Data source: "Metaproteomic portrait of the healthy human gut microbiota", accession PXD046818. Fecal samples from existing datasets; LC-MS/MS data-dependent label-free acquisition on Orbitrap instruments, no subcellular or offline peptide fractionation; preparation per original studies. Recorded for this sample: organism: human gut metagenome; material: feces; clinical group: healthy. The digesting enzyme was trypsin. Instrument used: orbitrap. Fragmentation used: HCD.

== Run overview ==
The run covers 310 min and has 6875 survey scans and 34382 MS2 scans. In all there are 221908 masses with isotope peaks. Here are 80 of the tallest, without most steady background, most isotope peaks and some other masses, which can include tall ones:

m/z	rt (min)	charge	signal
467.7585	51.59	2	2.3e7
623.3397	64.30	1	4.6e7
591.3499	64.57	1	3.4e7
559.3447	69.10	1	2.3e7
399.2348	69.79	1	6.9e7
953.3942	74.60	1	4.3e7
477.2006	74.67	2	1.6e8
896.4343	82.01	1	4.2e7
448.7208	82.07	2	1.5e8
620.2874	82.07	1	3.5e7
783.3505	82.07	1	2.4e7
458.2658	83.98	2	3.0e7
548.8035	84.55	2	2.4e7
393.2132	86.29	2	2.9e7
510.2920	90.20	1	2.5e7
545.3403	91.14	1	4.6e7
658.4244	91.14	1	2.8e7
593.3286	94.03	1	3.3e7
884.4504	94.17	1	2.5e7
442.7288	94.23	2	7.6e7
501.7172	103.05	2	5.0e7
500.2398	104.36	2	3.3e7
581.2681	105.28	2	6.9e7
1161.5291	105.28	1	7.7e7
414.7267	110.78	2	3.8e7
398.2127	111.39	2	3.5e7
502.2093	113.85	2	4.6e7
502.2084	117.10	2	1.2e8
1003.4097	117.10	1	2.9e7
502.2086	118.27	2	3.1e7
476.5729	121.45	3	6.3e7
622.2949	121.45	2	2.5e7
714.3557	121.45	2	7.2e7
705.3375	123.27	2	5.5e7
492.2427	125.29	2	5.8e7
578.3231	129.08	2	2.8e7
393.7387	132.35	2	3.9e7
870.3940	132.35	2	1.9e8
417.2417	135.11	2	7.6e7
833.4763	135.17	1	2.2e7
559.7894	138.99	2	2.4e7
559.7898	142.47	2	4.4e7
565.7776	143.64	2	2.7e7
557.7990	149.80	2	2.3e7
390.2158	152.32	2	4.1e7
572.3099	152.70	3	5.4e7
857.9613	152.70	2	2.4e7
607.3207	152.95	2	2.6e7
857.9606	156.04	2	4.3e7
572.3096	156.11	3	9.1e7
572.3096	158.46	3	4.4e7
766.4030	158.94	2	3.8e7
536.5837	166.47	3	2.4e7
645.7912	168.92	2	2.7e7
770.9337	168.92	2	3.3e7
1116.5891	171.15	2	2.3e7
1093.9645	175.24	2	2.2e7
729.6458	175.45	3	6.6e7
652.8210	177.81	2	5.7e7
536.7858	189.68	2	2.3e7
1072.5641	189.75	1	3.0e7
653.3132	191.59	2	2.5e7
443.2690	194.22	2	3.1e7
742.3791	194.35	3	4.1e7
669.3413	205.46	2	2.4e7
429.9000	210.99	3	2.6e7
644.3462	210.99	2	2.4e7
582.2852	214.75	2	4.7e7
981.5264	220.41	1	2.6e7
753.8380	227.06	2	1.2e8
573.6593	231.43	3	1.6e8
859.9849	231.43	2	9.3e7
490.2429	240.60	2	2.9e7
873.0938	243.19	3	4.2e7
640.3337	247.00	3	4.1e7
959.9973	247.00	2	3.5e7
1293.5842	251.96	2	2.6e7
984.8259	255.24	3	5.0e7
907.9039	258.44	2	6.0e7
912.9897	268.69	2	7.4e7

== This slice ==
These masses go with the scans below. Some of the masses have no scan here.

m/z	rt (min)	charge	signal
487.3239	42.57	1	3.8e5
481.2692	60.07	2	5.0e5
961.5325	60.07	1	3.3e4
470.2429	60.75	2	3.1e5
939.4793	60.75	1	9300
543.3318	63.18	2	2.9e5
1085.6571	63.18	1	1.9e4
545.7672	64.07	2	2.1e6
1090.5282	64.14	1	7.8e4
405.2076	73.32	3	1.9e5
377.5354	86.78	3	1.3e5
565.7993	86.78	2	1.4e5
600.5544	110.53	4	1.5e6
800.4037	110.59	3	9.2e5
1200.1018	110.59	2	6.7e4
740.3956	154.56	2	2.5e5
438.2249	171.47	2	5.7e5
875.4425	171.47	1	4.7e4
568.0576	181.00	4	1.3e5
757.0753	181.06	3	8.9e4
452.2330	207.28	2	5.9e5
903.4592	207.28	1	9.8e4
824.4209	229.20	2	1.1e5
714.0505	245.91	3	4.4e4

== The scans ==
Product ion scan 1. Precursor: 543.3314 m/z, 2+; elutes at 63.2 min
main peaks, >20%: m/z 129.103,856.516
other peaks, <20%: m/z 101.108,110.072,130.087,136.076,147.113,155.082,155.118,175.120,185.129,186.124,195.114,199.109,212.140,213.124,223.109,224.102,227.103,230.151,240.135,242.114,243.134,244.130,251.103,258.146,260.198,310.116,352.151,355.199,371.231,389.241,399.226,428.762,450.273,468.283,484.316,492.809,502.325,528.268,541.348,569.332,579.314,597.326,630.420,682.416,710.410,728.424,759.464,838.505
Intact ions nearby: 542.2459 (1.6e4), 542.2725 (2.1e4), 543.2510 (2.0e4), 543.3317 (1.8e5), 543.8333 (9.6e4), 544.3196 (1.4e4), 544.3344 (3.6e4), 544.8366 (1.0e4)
Peak annotations: 129.103 = y(1)-H2O | 856.516 = y(7) | 597.326 = int(PEKLE) | 428.762 = y(7)++ | 710.410 = int(PEKLEL) | 147.113 = y(1) | 230.151 = b(2) | 355.199 = int(KPE) | 468.283 = int(PEKL) | 260.198 = y(2) | 630.420 = y(5) | 502.325 = y(4) | 212.140 = b(2)-H2O | 759.464 = y(6) | 130.087 = y(1)-NH3 | 371.231 = y(3)-H2O | 389.241 = y(3) | 838.505 = y(7)-H2O | 213.124 = b(2)-NH3 | 484.316 = y(4)-H2O | 492.809 = y(8)++ | 101.108 = imm K
Top hit: TKPEKLELK
Certainty: 99%
Competing matches: -

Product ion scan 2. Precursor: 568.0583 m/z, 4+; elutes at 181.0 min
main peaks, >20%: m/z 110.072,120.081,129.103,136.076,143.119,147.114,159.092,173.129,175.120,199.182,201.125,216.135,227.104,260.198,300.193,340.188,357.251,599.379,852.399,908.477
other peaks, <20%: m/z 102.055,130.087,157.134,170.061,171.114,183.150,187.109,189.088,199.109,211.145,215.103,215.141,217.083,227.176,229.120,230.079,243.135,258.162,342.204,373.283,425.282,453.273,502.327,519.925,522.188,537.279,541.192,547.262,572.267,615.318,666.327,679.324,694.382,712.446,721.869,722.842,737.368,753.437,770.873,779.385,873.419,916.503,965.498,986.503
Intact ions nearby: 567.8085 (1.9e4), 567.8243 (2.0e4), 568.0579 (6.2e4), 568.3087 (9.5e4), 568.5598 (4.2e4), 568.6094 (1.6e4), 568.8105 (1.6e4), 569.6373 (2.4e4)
Peak annotations: 129.103 = y(1)-H2O | 599.379 = y(5) | 340.188 = int(LPE) | 136.076 = imm Y | 147.114 = y(1) | 300.193 = y(5)++ | 201.125 = b(2) | 110.072 = imm H | 260.198 = y(2) | 173.129 = a(2) | 373.283 = y(3) | 130.087 = y(1)-NH3 | 779.385 = b(13)++ | 502.327 = y(4) | 453.273 = int(LPEL) | 873.419 = b(7) | 615.318 = b(10)++ | 519.925 = b(13)+++ | 770.873 = b(13)-NH3++ | 721.869 = b(12)++ | 102.055 = imm E | 986.503 = b(8)
Top hit: LSKEYDHIKDVNDLPELLK
Certainty: 99%
Competing matches: -

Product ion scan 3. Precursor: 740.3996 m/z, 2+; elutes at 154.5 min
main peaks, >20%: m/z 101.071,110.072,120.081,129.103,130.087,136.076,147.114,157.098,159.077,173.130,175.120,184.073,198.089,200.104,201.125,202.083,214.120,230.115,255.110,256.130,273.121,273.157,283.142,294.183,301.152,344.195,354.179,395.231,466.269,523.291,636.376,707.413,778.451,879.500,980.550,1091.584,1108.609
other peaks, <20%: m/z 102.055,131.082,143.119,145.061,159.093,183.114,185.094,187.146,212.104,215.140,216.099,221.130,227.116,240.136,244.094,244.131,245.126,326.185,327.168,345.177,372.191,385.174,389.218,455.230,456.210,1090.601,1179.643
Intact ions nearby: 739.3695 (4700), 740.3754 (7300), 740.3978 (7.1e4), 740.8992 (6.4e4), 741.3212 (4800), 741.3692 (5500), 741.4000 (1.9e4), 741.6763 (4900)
Peak annotations: 980.550 = y(9) | 129.103 = y(1)-H2O | 147.114 = y(1) | 120.081 = imm F | 395.231 = y(3) | 283.142 = b(4)-H2O | 301.152 = b(4) | 101.071 = imm Q | 1108.609 = y(10) | 1091.584 = y(10)-NH3 | 200.104 = int(AGA) | 230.115 = b(3) | 344.195 = a(5) | 466.269 = y(4) | 130.087 = y(1)-NH3 | 273.157 = a(4) | 354.179 = b(5)-H2O | 372.191 = b(5) | 212.104 = b(3)-H2O | 1179.643 = y(11) | 102.055 = imm E | 1090.601 = y(10)-H2O
Top hit: TAGAAQLEGSKAFTK
Certainty: 98%
Competing matches: -

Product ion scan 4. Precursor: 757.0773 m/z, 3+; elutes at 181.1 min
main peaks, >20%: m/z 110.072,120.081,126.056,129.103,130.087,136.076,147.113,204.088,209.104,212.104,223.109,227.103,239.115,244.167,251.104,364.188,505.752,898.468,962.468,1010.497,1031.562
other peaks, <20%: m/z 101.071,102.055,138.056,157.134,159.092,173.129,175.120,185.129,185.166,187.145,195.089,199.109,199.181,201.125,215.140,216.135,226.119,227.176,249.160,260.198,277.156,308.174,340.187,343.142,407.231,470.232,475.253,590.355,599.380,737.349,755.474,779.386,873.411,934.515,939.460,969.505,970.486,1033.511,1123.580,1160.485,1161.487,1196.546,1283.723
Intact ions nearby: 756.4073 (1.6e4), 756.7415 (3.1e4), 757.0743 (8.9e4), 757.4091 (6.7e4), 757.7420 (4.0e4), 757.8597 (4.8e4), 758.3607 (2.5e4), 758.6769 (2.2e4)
The same neutral mass as scan 2, at another charge and at about the same time. The peaks in common include that scan's b(2), b(7), b(13)++, y(1), y(2) and y(5).
Peak annotations: 129.103 = y(1)-H2O | 110.072 = imm H | 147.113 = y(1) | 136.076 = imm Y | 130.087 = y(1)-NH3 | 599.380 = y(5) | 260.198 = y(2) | 201.125 = b(2) | 340.187 = int(LPE) | 173.129 = a(2) | 102.055 = imm E | 1283.723 = y(11) | 779.386 = b(13)++ | 873.411 = b(7) | 187.145 = y(3)++
Top hit: LSKEYDHIKDVNDLPELLK
Certainty: 90%
Competing matches: -

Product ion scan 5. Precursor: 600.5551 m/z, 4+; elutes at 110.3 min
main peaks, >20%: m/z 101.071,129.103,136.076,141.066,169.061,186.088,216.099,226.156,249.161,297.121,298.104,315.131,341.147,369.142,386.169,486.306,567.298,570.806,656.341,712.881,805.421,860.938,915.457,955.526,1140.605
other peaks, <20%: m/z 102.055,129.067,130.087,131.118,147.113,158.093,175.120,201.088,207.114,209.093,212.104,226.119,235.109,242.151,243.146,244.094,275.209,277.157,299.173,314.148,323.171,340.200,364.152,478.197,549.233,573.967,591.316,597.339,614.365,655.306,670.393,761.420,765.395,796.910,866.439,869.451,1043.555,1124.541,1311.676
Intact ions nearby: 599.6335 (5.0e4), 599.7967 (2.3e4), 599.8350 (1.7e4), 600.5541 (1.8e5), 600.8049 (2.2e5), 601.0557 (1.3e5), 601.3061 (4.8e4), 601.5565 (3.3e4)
Peak annotations: 136.076 = imm Y | 186.088 = b(2) | 129.103 = y(1)-H2O | 315.131 = b(3) | 101.071 = imm Q | 169.061 = b(2)-NH3 | 805.421 = y(15)++ | 486.306 = y(4) | 915.457 = y(8) | 1140.605 = y(10) | 226.156 = int(PK) | 570.806 = y(10)++ | 712.881 = y(13)++ | 249.161 = int(YL-CO) | 298.104 = b(3)-NH3 | 297.121 = b(3)-H2O | 369.142 = b(4)-NH3 | 656.341 = y(12)++ | 860.938 = y(16)-NH3++ | 386.169 = b(4) | 216.099 = int(NE-CO) | 341.147 = int(DQP) | 244.094 = int(NE) | 207.114 = int(AY-CO) | 549.233 = b(5) | 158.093 = a(2) | 242.151 = int(LQ) | 340.200 = int(NPK) | 275.209 = y(2) | 201.088 = int(EA) | 597.339 = y(5)-NH3 | 235.109 = int(AY) | 102.055 = imm E | 869.451 = y(16)++ | 655.306 = int(PKGEDQ) | 147.113 = y(1) | 299.173 = y(5)-NH3++ | 226.119 = int(QP) | 796.910 = y(15)-NH3++ | 1311.676 = y(12) | 212.104 = int(NP) | 614.365 = y(5) | 243.146 = int(NK) | 1043.555 = y(9) | 314.148 = int(QGQ) | 277.157 = int(YL) | 364.152 = int(EAY) | 130.087 = y(1)-NH3 | 478.197 = int(NEAY)
Top hit: ANEAYLQGQLGNPKGEDQPNKK
Certainty: 99%
Competing matches: -

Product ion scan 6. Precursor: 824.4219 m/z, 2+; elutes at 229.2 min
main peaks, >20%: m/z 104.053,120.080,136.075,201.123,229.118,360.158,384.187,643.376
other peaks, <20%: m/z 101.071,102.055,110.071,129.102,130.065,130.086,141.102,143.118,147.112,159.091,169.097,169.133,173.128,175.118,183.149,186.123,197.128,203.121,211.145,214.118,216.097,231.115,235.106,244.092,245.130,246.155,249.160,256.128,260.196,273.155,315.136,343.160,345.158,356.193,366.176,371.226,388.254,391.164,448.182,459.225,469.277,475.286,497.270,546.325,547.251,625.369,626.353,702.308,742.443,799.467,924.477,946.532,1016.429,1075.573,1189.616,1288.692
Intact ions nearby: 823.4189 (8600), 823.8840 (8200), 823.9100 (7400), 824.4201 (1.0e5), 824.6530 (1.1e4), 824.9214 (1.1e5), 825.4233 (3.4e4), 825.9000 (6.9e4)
Peak annotations: 643.376 = y(6) | 229.118 = b(2) | 201.123 = a(2) | 104.053 = imm M | 360.158 = b(3) | 120.080 = imm F | 384.187 = int(PASQ) | 799.467 = y(8) | 244.092 = int(NE) | 946.532 = y(9) | 475.286 = y(4) | 129.102 = y(1)-H2O | 497.270 = int(PASQL) | 203.121 = int(MV-CO) | 216.097 = int(SQ) | 1189.616 = y(11) | 169.097 = int(PA) | 147.112 = y(1) | 260.196 = y(2) | 214.118 = int(VN) | 343.160 = int(VNE) | 101.071 = imm Q | 1075.573 = y(10) | 448.182 = int(NEFG) | 625.369 = y(6)-H2O | 345.158 = int(MVN) | 256.128 = int(PAS) | 388.254 = y(3) | 626.353 = y(6)-NH3 | 141.102 = int(PA-CO) | 371.226 = y(3)-NH3 | 231.115 = int(MV) | 546.325 = y(5) | 742.443 = y(7) | 169.133 = int(VP-CO) | 459.225 = b(4) | 702.308 = b(6) | 245.130 = int(LM) | 102.055 = imm E | 130.086 = y(1)-NH3 | 1288.692 = y(12) | 197.128 = int(VP) | 186.123 = int(VN-CO)
Top hit: DLMVNEFGVPASQLK
Certainty: 99%
Competing matches: -

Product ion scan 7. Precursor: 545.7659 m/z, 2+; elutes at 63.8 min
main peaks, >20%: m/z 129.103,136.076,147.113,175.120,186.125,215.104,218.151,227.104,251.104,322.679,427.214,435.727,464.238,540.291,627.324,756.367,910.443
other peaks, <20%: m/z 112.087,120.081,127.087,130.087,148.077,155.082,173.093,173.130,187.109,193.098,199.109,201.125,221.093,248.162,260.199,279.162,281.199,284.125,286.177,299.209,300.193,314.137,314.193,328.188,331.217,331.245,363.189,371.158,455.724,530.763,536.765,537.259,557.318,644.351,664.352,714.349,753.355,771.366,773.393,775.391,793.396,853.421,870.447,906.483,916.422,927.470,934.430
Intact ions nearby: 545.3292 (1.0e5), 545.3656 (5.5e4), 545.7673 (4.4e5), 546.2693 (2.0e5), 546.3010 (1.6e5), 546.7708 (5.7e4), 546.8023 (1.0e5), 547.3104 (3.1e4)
Peak annotations: 136.076 = imm Y | 464.238 = y(8)++ | 435.727 = y(7)++ | 175.120 = y(1) | 627.324 = y(5)-NH3 | 322.679 = y(5)++ | 427.214 = y(7)-NH3++ | 540.291 = y(4)-NH3 | 756.367 = y(6)-NH3 | 910.443 = y(8)-NH3 | 227.104 = int(PE) | 155.082 = int(GP) | 557.318 = y(4) | 199.109 = int(PE-CO) | 644.351 = y(5) | 127.087 = int(GP-CO) | 314.137 = int(PES) | 455.724 = y(8)-NH3++ | 853.421 = y(7)-NH3 | 193.098 = a(2) | 112.087 = imm R-NH3 | 284.125 = int(GPE) | 927.470 = y(8) | 221.093 = b(2) | 537.259 = precursor-NH3++ | 536.765 = precursor-H2O++ | 870.447 = y(7) | 773.393 = y(6) | 916.422 = b(8) | 279.162 = y(4)++ | 371.158 = int(GPES) | 314.193 = y(2)-NH3
Top hit: YGPESPERR
Certainty: 99%
Competing matches: -

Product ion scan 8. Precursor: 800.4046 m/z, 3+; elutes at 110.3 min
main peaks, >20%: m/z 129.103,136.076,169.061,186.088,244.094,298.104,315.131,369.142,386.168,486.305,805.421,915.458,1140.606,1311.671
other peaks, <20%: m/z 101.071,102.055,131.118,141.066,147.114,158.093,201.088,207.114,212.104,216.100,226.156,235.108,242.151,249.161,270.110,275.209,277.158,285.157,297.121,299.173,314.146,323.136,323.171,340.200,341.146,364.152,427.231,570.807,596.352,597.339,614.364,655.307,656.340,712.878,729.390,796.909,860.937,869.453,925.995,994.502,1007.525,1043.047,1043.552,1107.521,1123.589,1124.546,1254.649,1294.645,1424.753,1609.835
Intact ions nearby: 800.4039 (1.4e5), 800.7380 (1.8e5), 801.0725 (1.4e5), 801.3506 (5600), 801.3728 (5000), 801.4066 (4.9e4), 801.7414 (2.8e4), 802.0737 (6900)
The same neutral mass as scan 5, at another charge and at about the same time. Shared peaks include that scan's y(9), y(10), y(10)++, y(12), y(12)++, y(13)++, y(15)++ and y(16)++.
Peak annotations: 186.088 = b(2) | 315.131 = b(3) | 1140.606 = y(10) | 136.076 = imm Y | 169.061 = b(2)-NH3 | 369.142 = b(4)-NH3 | 298.104 = b(3)-NH3 | 486.305 = y(4) | 386.168 = b(4) | 1311.671 = y(12) | 129.103 = y(1)-H2O | 805.421 = y(15)++ | 244.094 = int(NE) | 915.458 = y(8) | 297.121 = b(3)-H2O | 860.937 = y(16)-NH3++ | 597.339 = y(5)-NH3 | 341.146 = int(DQP) | 226.156 = int(PK) | 655.307 = int(PKGEDQ) | 925.995 = y(17)++ | 340.200 = int(NPK) | 869.453 = y(16)++ | 101.071 = imm Q | 314.146 = int(QGQ) | 158.093 = a(2) | 249.161 = int(YL-CO) | 235.108 = int(AY) | 614.364 = y(5) | 1424.753 = y(13) | 201.088 = int(EA) | 242.151 = int(LQ) | 275.209 = y(2) | 1609.835 = y(15) | 299.173 = y(5)-NH3++ | 1043.552 = y(9) | 570.807 = y(10)++ | 1007.525 = y(18)++ | 212.104 = int(NP) | 427.231 = int(LQGQ) | 364.152 = int(EAY) | 1294.645 = y(12)-NH3 | 1254.649 = y(11) | 102.055 = imm E | 656.340 = y(12)++ | 712.878 = y(13)++ | 207.114 = int(AY-CO) | 147.114 = y(1) | 796.909 = y(15)-NH3++ | 1043.047 = y(19)++ | 729.390 = y(6) | 285.157 = int(LGN) | 277.158 = int(YL) | 216.100 = int(NE-CO)
Top hit: ANEAYLQGQLGNPKGEDQPNKK
Certainty: 99%
Competing matches: -

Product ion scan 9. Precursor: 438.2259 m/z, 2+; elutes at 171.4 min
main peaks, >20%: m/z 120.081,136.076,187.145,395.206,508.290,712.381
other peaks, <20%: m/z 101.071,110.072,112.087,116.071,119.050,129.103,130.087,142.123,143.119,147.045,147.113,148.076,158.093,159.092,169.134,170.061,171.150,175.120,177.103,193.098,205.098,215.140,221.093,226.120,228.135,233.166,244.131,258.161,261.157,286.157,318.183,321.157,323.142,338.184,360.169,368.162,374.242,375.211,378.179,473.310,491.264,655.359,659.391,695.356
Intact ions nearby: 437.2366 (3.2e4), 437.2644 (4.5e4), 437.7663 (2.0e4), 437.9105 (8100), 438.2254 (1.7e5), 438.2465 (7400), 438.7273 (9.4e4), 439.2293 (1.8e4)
Peak annotations: 136.076 = imm Y | 712.381 = y(6) | 120.081 = imm F | 508.290 = y(4) | 395.206 = y(3) | 655.359 = y(5) | 221.093 = b(2) | 193.098 = a(2) | 175.120 = y(1) | 378.179 = y(3)-NH3 | 321.157 = y(2)-NH3 | 158.093 = y(1)-NH3 | 491.264 = y(4)-NH3 | 177.103 = int(GF-CO) | 205.098 = int(GF) | 318.183 = int(GFL) | 338.184 = y(2) | 695.356 = y(6)-NH3 | 368.162 = b(3) | 112.087 = imm R-NH3
Top hit: YGFLGYR
Certainty: 95%
Competing matches: -

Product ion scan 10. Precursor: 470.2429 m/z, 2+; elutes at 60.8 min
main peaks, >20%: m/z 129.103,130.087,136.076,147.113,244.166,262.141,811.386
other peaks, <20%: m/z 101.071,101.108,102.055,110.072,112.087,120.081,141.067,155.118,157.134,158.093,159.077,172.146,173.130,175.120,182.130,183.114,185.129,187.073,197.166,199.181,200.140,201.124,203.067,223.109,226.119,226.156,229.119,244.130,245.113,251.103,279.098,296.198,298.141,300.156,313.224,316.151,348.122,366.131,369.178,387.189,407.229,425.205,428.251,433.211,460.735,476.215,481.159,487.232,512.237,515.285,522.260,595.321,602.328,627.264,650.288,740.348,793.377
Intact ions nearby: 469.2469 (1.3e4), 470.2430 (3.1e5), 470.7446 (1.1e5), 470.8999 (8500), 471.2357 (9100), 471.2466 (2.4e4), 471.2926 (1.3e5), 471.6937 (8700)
Peak annotations: 129.103 = y(1)-H2O | 136.076 = imm Y | 262.141 = y(2) | 147.113 = y(1) | 811.386 = y(7) | 130.087 = y(1)-NH3 | 512.237 = y(4) | 740.348 = y(6) | 627.264 = y(5) | 425.205 = y(3) | 183.114 = b(2)-NH3 | 157.134 = int(AL-CO) | 185.129 = int(AL) | 101.108 = a(1) | 300.156 = int(ALD) | 223.109 = int(SY-CO) | 366.131 = int(DSY) | 316.151 = int(LDS) | 229.119 = int(LD) | 244.130 = y(2)-H2O | 387.189 = int(ALDS) | 200.140 = b(2) | 203.067 = int(DS) | 182.130 = b(2)-H2O | 348.122 = int(DSY-H2O) | 481.159 = int(DSYD) | 279.098 = int(YD) | 251.103 = int(SY) | 515.285 = b(5) | 298.141 = int(LDS-H2O) | 313.224 = b(3) | 428.251 = b(4) | 793.377 = b(7) | 172.146 = a(2) | 201.124 = int(LD-CO) | 296.198 = b(3)-NH3 | 245.113 = y(2)-NH3
Top hit: KALDSYDK
Certainty: 99%
Competing matches: -

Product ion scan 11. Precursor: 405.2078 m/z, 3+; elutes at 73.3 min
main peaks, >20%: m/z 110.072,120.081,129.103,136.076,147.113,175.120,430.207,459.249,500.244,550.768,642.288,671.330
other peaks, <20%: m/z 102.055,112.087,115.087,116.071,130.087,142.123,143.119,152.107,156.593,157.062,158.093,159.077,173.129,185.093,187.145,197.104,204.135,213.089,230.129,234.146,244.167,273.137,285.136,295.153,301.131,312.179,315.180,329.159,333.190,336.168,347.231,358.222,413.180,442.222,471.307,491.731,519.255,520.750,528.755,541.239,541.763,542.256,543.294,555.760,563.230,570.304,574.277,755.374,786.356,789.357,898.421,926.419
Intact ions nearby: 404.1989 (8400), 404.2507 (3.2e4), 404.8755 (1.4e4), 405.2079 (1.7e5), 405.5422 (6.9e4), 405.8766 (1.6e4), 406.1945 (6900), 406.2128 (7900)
Peak annotations: 550.768 = y(9)++ | 175.120 = y(1) | 110.072 = imm H | 671.330 = y(5) | 459.249 = y(3) | 500.244 = y(8)++ | 430.207 = int(TGRD) | 120.081 = imm F | 312.179 = y(2) | 574.277 = y(4) | 187.145 = a(2) | 244.167 = a(3) | 542.256 = y(9)-NH3++ | 158.093 = y(1)-NH3 | 543.294 = b(5) | 786.356 = y(6) | 336.168 = y(5)++ | 295.153 = y(2)-NH3 | 329.159 = int(GRD) | 112.087 = imm R-NH3 | 541.763 = y(9)-H2O++ | 491.731 = y(8)-NH3++ | 230.129 = y(3)++ | 159.077 = int(TG) | 755.374 = b(7) | 442.222 = y(3)-NH3 | 315.180 = int(TGR) | 285.136 = int(FH) | 156.593 = y(2)++ | 185.093 = int(DP-CO) | 213.089 = int(DP)
Top hit: LTGRDPDFHR
Certainty: 99%
Competing matches: -

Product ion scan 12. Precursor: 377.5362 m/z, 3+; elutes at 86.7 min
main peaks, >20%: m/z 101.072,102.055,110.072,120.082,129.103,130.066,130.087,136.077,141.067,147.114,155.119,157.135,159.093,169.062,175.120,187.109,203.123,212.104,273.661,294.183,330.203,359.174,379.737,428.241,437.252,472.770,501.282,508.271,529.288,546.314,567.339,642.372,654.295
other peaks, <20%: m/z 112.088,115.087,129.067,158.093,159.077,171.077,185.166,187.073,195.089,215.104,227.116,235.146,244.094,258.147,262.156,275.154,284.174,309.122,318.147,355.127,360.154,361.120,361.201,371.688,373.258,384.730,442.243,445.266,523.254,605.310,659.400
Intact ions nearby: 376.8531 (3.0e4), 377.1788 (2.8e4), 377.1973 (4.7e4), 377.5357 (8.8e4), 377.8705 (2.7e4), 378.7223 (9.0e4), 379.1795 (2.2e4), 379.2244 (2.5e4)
Peak annotations: 175.120 = y(1) | 330.203 = y(6)++ | 437.252 = y(8)++ | 379.737 = y(7)++ | 273.661 = y(5)++ | 546.314 = y(5) | 529.288 = y(5)-NH3 | 187.109 = int(DV-CO) | 428.241 = y(4)-NH3 | 102.055 = a(1) | 501.282 = y(10)++ | 169.062 = b(2)-H2O | 472.770 = y(9)++ | 101.072 = int(GA-CO) | 642.372 = y(6)-NH3 | 187.073 = b(2) | 244.094 = int(GAD) | 112.088 = imm R-NH3 | 129.067 = int(GA) | 659.400 = y(6) | 158.093 = y(1)-NH3 | 445.266 = y(4) | 355.127 = b(4)-H2O | 159.077 = a(2) | 215.104 = int(DV)
Top hit: EGADVLTGGRR
Certainty: 99%
Competing matches: -

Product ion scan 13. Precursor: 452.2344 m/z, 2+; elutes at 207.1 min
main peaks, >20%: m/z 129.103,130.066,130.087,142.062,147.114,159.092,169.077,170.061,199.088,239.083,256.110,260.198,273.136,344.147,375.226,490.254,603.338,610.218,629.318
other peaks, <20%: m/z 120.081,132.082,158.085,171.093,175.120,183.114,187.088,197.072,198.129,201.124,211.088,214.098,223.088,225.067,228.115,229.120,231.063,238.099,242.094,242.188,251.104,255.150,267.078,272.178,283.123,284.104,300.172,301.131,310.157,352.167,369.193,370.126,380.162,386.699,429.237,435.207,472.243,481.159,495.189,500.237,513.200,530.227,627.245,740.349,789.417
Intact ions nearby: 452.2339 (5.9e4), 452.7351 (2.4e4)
Peak annotations: 260.198 = y(2) | 273.136 = a(2) | 147.114 = y(1) | 159.092 = imm W | 603.338 = y(5) | 344.147 = int(LDD) | 490.254 = y(4) | 129.103 = y(1)-H2O | 130.087 = y(1)-NH3 | 375.226 = y(3) | 284.104 = b(2)-NH3 | 229.120 = int(LD) | 201.124 = int(LD-CO) | 301.131 = b(2) | 272.178 = int(WL-CO) | 242.188 = y(2)-H2O | 386.699 = y(6)-NH3++ | 231.063 = int(DD) | 789.417 = y(6) | 472.243 = y(4)-H2O | 627.245 = b(5)-NH3 | 283.123 = b(2)-H2O | 530.227 = int(WLDD) | 300.172 = int(WL)
Top hit: NWLDDLK
Certainty: 98%
Competing matches: -

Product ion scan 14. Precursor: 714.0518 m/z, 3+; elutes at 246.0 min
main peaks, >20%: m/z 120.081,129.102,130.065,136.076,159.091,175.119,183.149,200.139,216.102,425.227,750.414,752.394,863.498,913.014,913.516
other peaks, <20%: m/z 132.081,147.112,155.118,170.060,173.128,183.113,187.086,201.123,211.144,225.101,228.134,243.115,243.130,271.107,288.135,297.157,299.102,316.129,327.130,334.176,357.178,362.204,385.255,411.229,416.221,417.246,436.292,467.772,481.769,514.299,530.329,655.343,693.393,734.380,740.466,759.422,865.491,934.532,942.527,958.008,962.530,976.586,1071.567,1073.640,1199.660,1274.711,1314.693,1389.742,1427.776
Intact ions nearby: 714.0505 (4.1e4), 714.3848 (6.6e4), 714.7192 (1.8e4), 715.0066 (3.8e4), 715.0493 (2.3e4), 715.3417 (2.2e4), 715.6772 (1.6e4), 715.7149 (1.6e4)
Peak annotations: 159.091 = imm W | 750.414 = y(6) | 863.498 = y(7) | 913.516 = y(17)++ isotope | 175.119 = y(1) | 136.076 = imm Y | 913.014 = y(17)++ | 183.149 = int(PL-CO) | 288.135 = a(2) | 1073.640 = y(9) | 316.129 = b(2) | 693.393 = y(5) | 211.144 = int(PL) | 530.329 = y(4) | 1389.742 = y(13) | 1274.711 = y(12) | 976.586 = y(8) | 334.176 = int(LGY) | 734.380 = b(6)-NH3 | 417.246 = y(3) | 436.292 = int(PPLK) | 759.422 = y(14)++
Top hit: WEPPLKDGGSPILGYIIER
Certainty: 99%
Competing matches: -

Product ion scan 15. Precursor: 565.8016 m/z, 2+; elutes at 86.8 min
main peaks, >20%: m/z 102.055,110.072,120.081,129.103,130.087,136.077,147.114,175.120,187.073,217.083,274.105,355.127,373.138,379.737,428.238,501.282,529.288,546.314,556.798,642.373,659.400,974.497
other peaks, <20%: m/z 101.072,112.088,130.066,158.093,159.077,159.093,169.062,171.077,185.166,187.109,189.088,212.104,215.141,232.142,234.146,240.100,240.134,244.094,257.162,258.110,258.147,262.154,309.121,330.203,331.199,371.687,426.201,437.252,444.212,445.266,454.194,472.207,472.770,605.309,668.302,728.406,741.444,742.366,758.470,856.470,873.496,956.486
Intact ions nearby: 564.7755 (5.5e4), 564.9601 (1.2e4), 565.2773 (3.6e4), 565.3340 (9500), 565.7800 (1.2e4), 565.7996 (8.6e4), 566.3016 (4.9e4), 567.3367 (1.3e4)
The same neutral mass as scan 12, in a different charge state and at about the same time. Recurring here: that scan's y(4), y(5), y(6), y(6)++, y(7)++, y(8)++, y(9)++ and y(10)++.
Peak annotations: 379.737 = y(7)++ | 175.120 = y(1) | 556.798 = precursor-H2O++ | 529.288 = y(5)-NH3 | 501.282 = y(10)++ | 642.373 = y(6)-NH3 | 355.127 = b(4)-H2O | 546.314 = y(5) | 187.073 = b(2) | 373.138 = b(4) | 659.400 = y(6) | 102.055 = a(1) | 428.238 = y(4)-NH3 | 112.088 = imm R-NH3 | 444.212 = a(5) | 159.077 = a(2) | 445.266 = y(4) | 437.252 = y(8)++ | 244.094 = int(GAD) | 169.062 = b(2)-H2O | 856.470 = y(8)-NH3 | 330.203 = y(6)++ | 158.093 = y(1)-NH3 | 741.444 = y(7)-NH3 | 472.770 = y(9)++ | 258.110 = b(3) | 240.100 = b(3)-H2O | 873.496 = y(8) | 472.207 = b(5) | 956.486 = b(10) | 758.470 = y(7) | 454.194 = b(5)-H2O | 215.141 = int(LT)
Top hit: EGADVLTGGRR
Certainty: 99%
Competing matches: -

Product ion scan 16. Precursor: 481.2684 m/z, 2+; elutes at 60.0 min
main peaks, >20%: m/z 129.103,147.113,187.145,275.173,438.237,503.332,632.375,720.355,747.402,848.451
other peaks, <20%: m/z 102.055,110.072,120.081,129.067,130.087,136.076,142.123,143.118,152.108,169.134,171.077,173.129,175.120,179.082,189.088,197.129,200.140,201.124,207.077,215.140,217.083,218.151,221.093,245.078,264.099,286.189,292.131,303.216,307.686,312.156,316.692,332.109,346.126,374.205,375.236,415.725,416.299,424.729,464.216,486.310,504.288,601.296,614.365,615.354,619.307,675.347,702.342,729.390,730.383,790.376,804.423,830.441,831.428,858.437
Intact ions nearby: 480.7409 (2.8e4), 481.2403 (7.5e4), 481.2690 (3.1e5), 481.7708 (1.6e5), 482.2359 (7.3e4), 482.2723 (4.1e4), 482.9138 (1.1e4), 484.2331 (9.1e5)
Peak annotations: 848.451 = y(7) | 747.402 = y(6) | 632.375 = y(5) | 187.145 = a(2) | 129.103 = y(1)-H2O | 147.113 = y(1) | 503.332 = y(4) | 215.140 = b(2) | 424.729 = y(7)++ | 217.083 = int(TD) | 130.087 = y(1)-NH3 | 831.428 = y(7)-NH3 | 189.088 = int(TD-CO) | 830.441 = y(7)-H2O | 286.189 = y(2)-NH3 | 374.205 = y(6)++ | 730.383 = y(6)-NH3 | 307.686 = y(5)-H2O++ | 197.129 = b(2)-H2O | 614.365 = y(5)-H2O | 416.299 = y(3) | 303.216 = y(2) | 245.078 = int(DE) | 332.109 = int(DES) | 102.055 = imm E | 173.129 = int(SI-CO) | 415.725 = y(7)-H2O++ | 312.156 = b(3)-H2O | 615.354 = y(5)-NH3 | 729.390 = y(6)-H2O | 316.692 = y(5)++ | 346.126 = int(TDE) | 201.124 = int(SI) | 486.310 = y(4)-NH3
Top hit: ITDESIRK
Certainty: 99%
Competing matches: -

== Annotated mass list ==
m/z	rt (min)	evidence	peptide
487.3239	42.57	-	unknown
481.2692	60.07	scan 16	ITDESIRK
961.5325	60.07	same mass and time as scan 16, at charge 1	ITDESIRK
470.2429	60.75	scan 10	KALDSYDK
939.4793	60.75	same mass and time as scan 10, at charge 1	KALDSYDK
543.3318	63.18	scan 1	TKPEKLELK
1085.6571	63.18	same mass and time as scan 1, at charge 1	TKPEKLELK
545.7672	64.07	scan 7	YGPESPERR
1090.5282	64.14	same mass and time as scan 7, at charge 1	YGPESPERR
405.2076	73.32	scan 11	LTGRDPDFHR
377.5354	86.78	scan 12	EGADVLTGGRR
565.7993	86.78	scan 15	EGADVLTGGRR
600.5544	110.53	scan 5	ANEAYLQGQLGNPKGEDQPNKK
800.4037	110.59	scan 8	ANEAYLQGQLGNPKGEDQPNKK
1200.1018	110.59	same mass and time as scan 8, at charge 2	ANEAYLQGQLGNPKGEDQPNKK
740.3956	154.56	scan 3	TAGAAQLEGSKAFTK
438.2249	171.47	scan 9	YGFLGYR
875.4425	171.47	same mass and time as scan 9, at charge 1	YGFLGYR
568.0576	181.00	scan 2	LSKEYDHIKDVNDLPELLK
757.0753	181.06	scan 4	LSKEYDHIKDVNDLPELLK
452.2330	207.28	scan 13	NWLDDLK
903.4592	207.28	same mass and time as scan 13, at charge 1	NWLDDLK
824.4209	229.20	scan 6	DLMVNEFGVPASQLK
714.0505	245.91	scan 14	WEPPLKDGGSPILGYIIER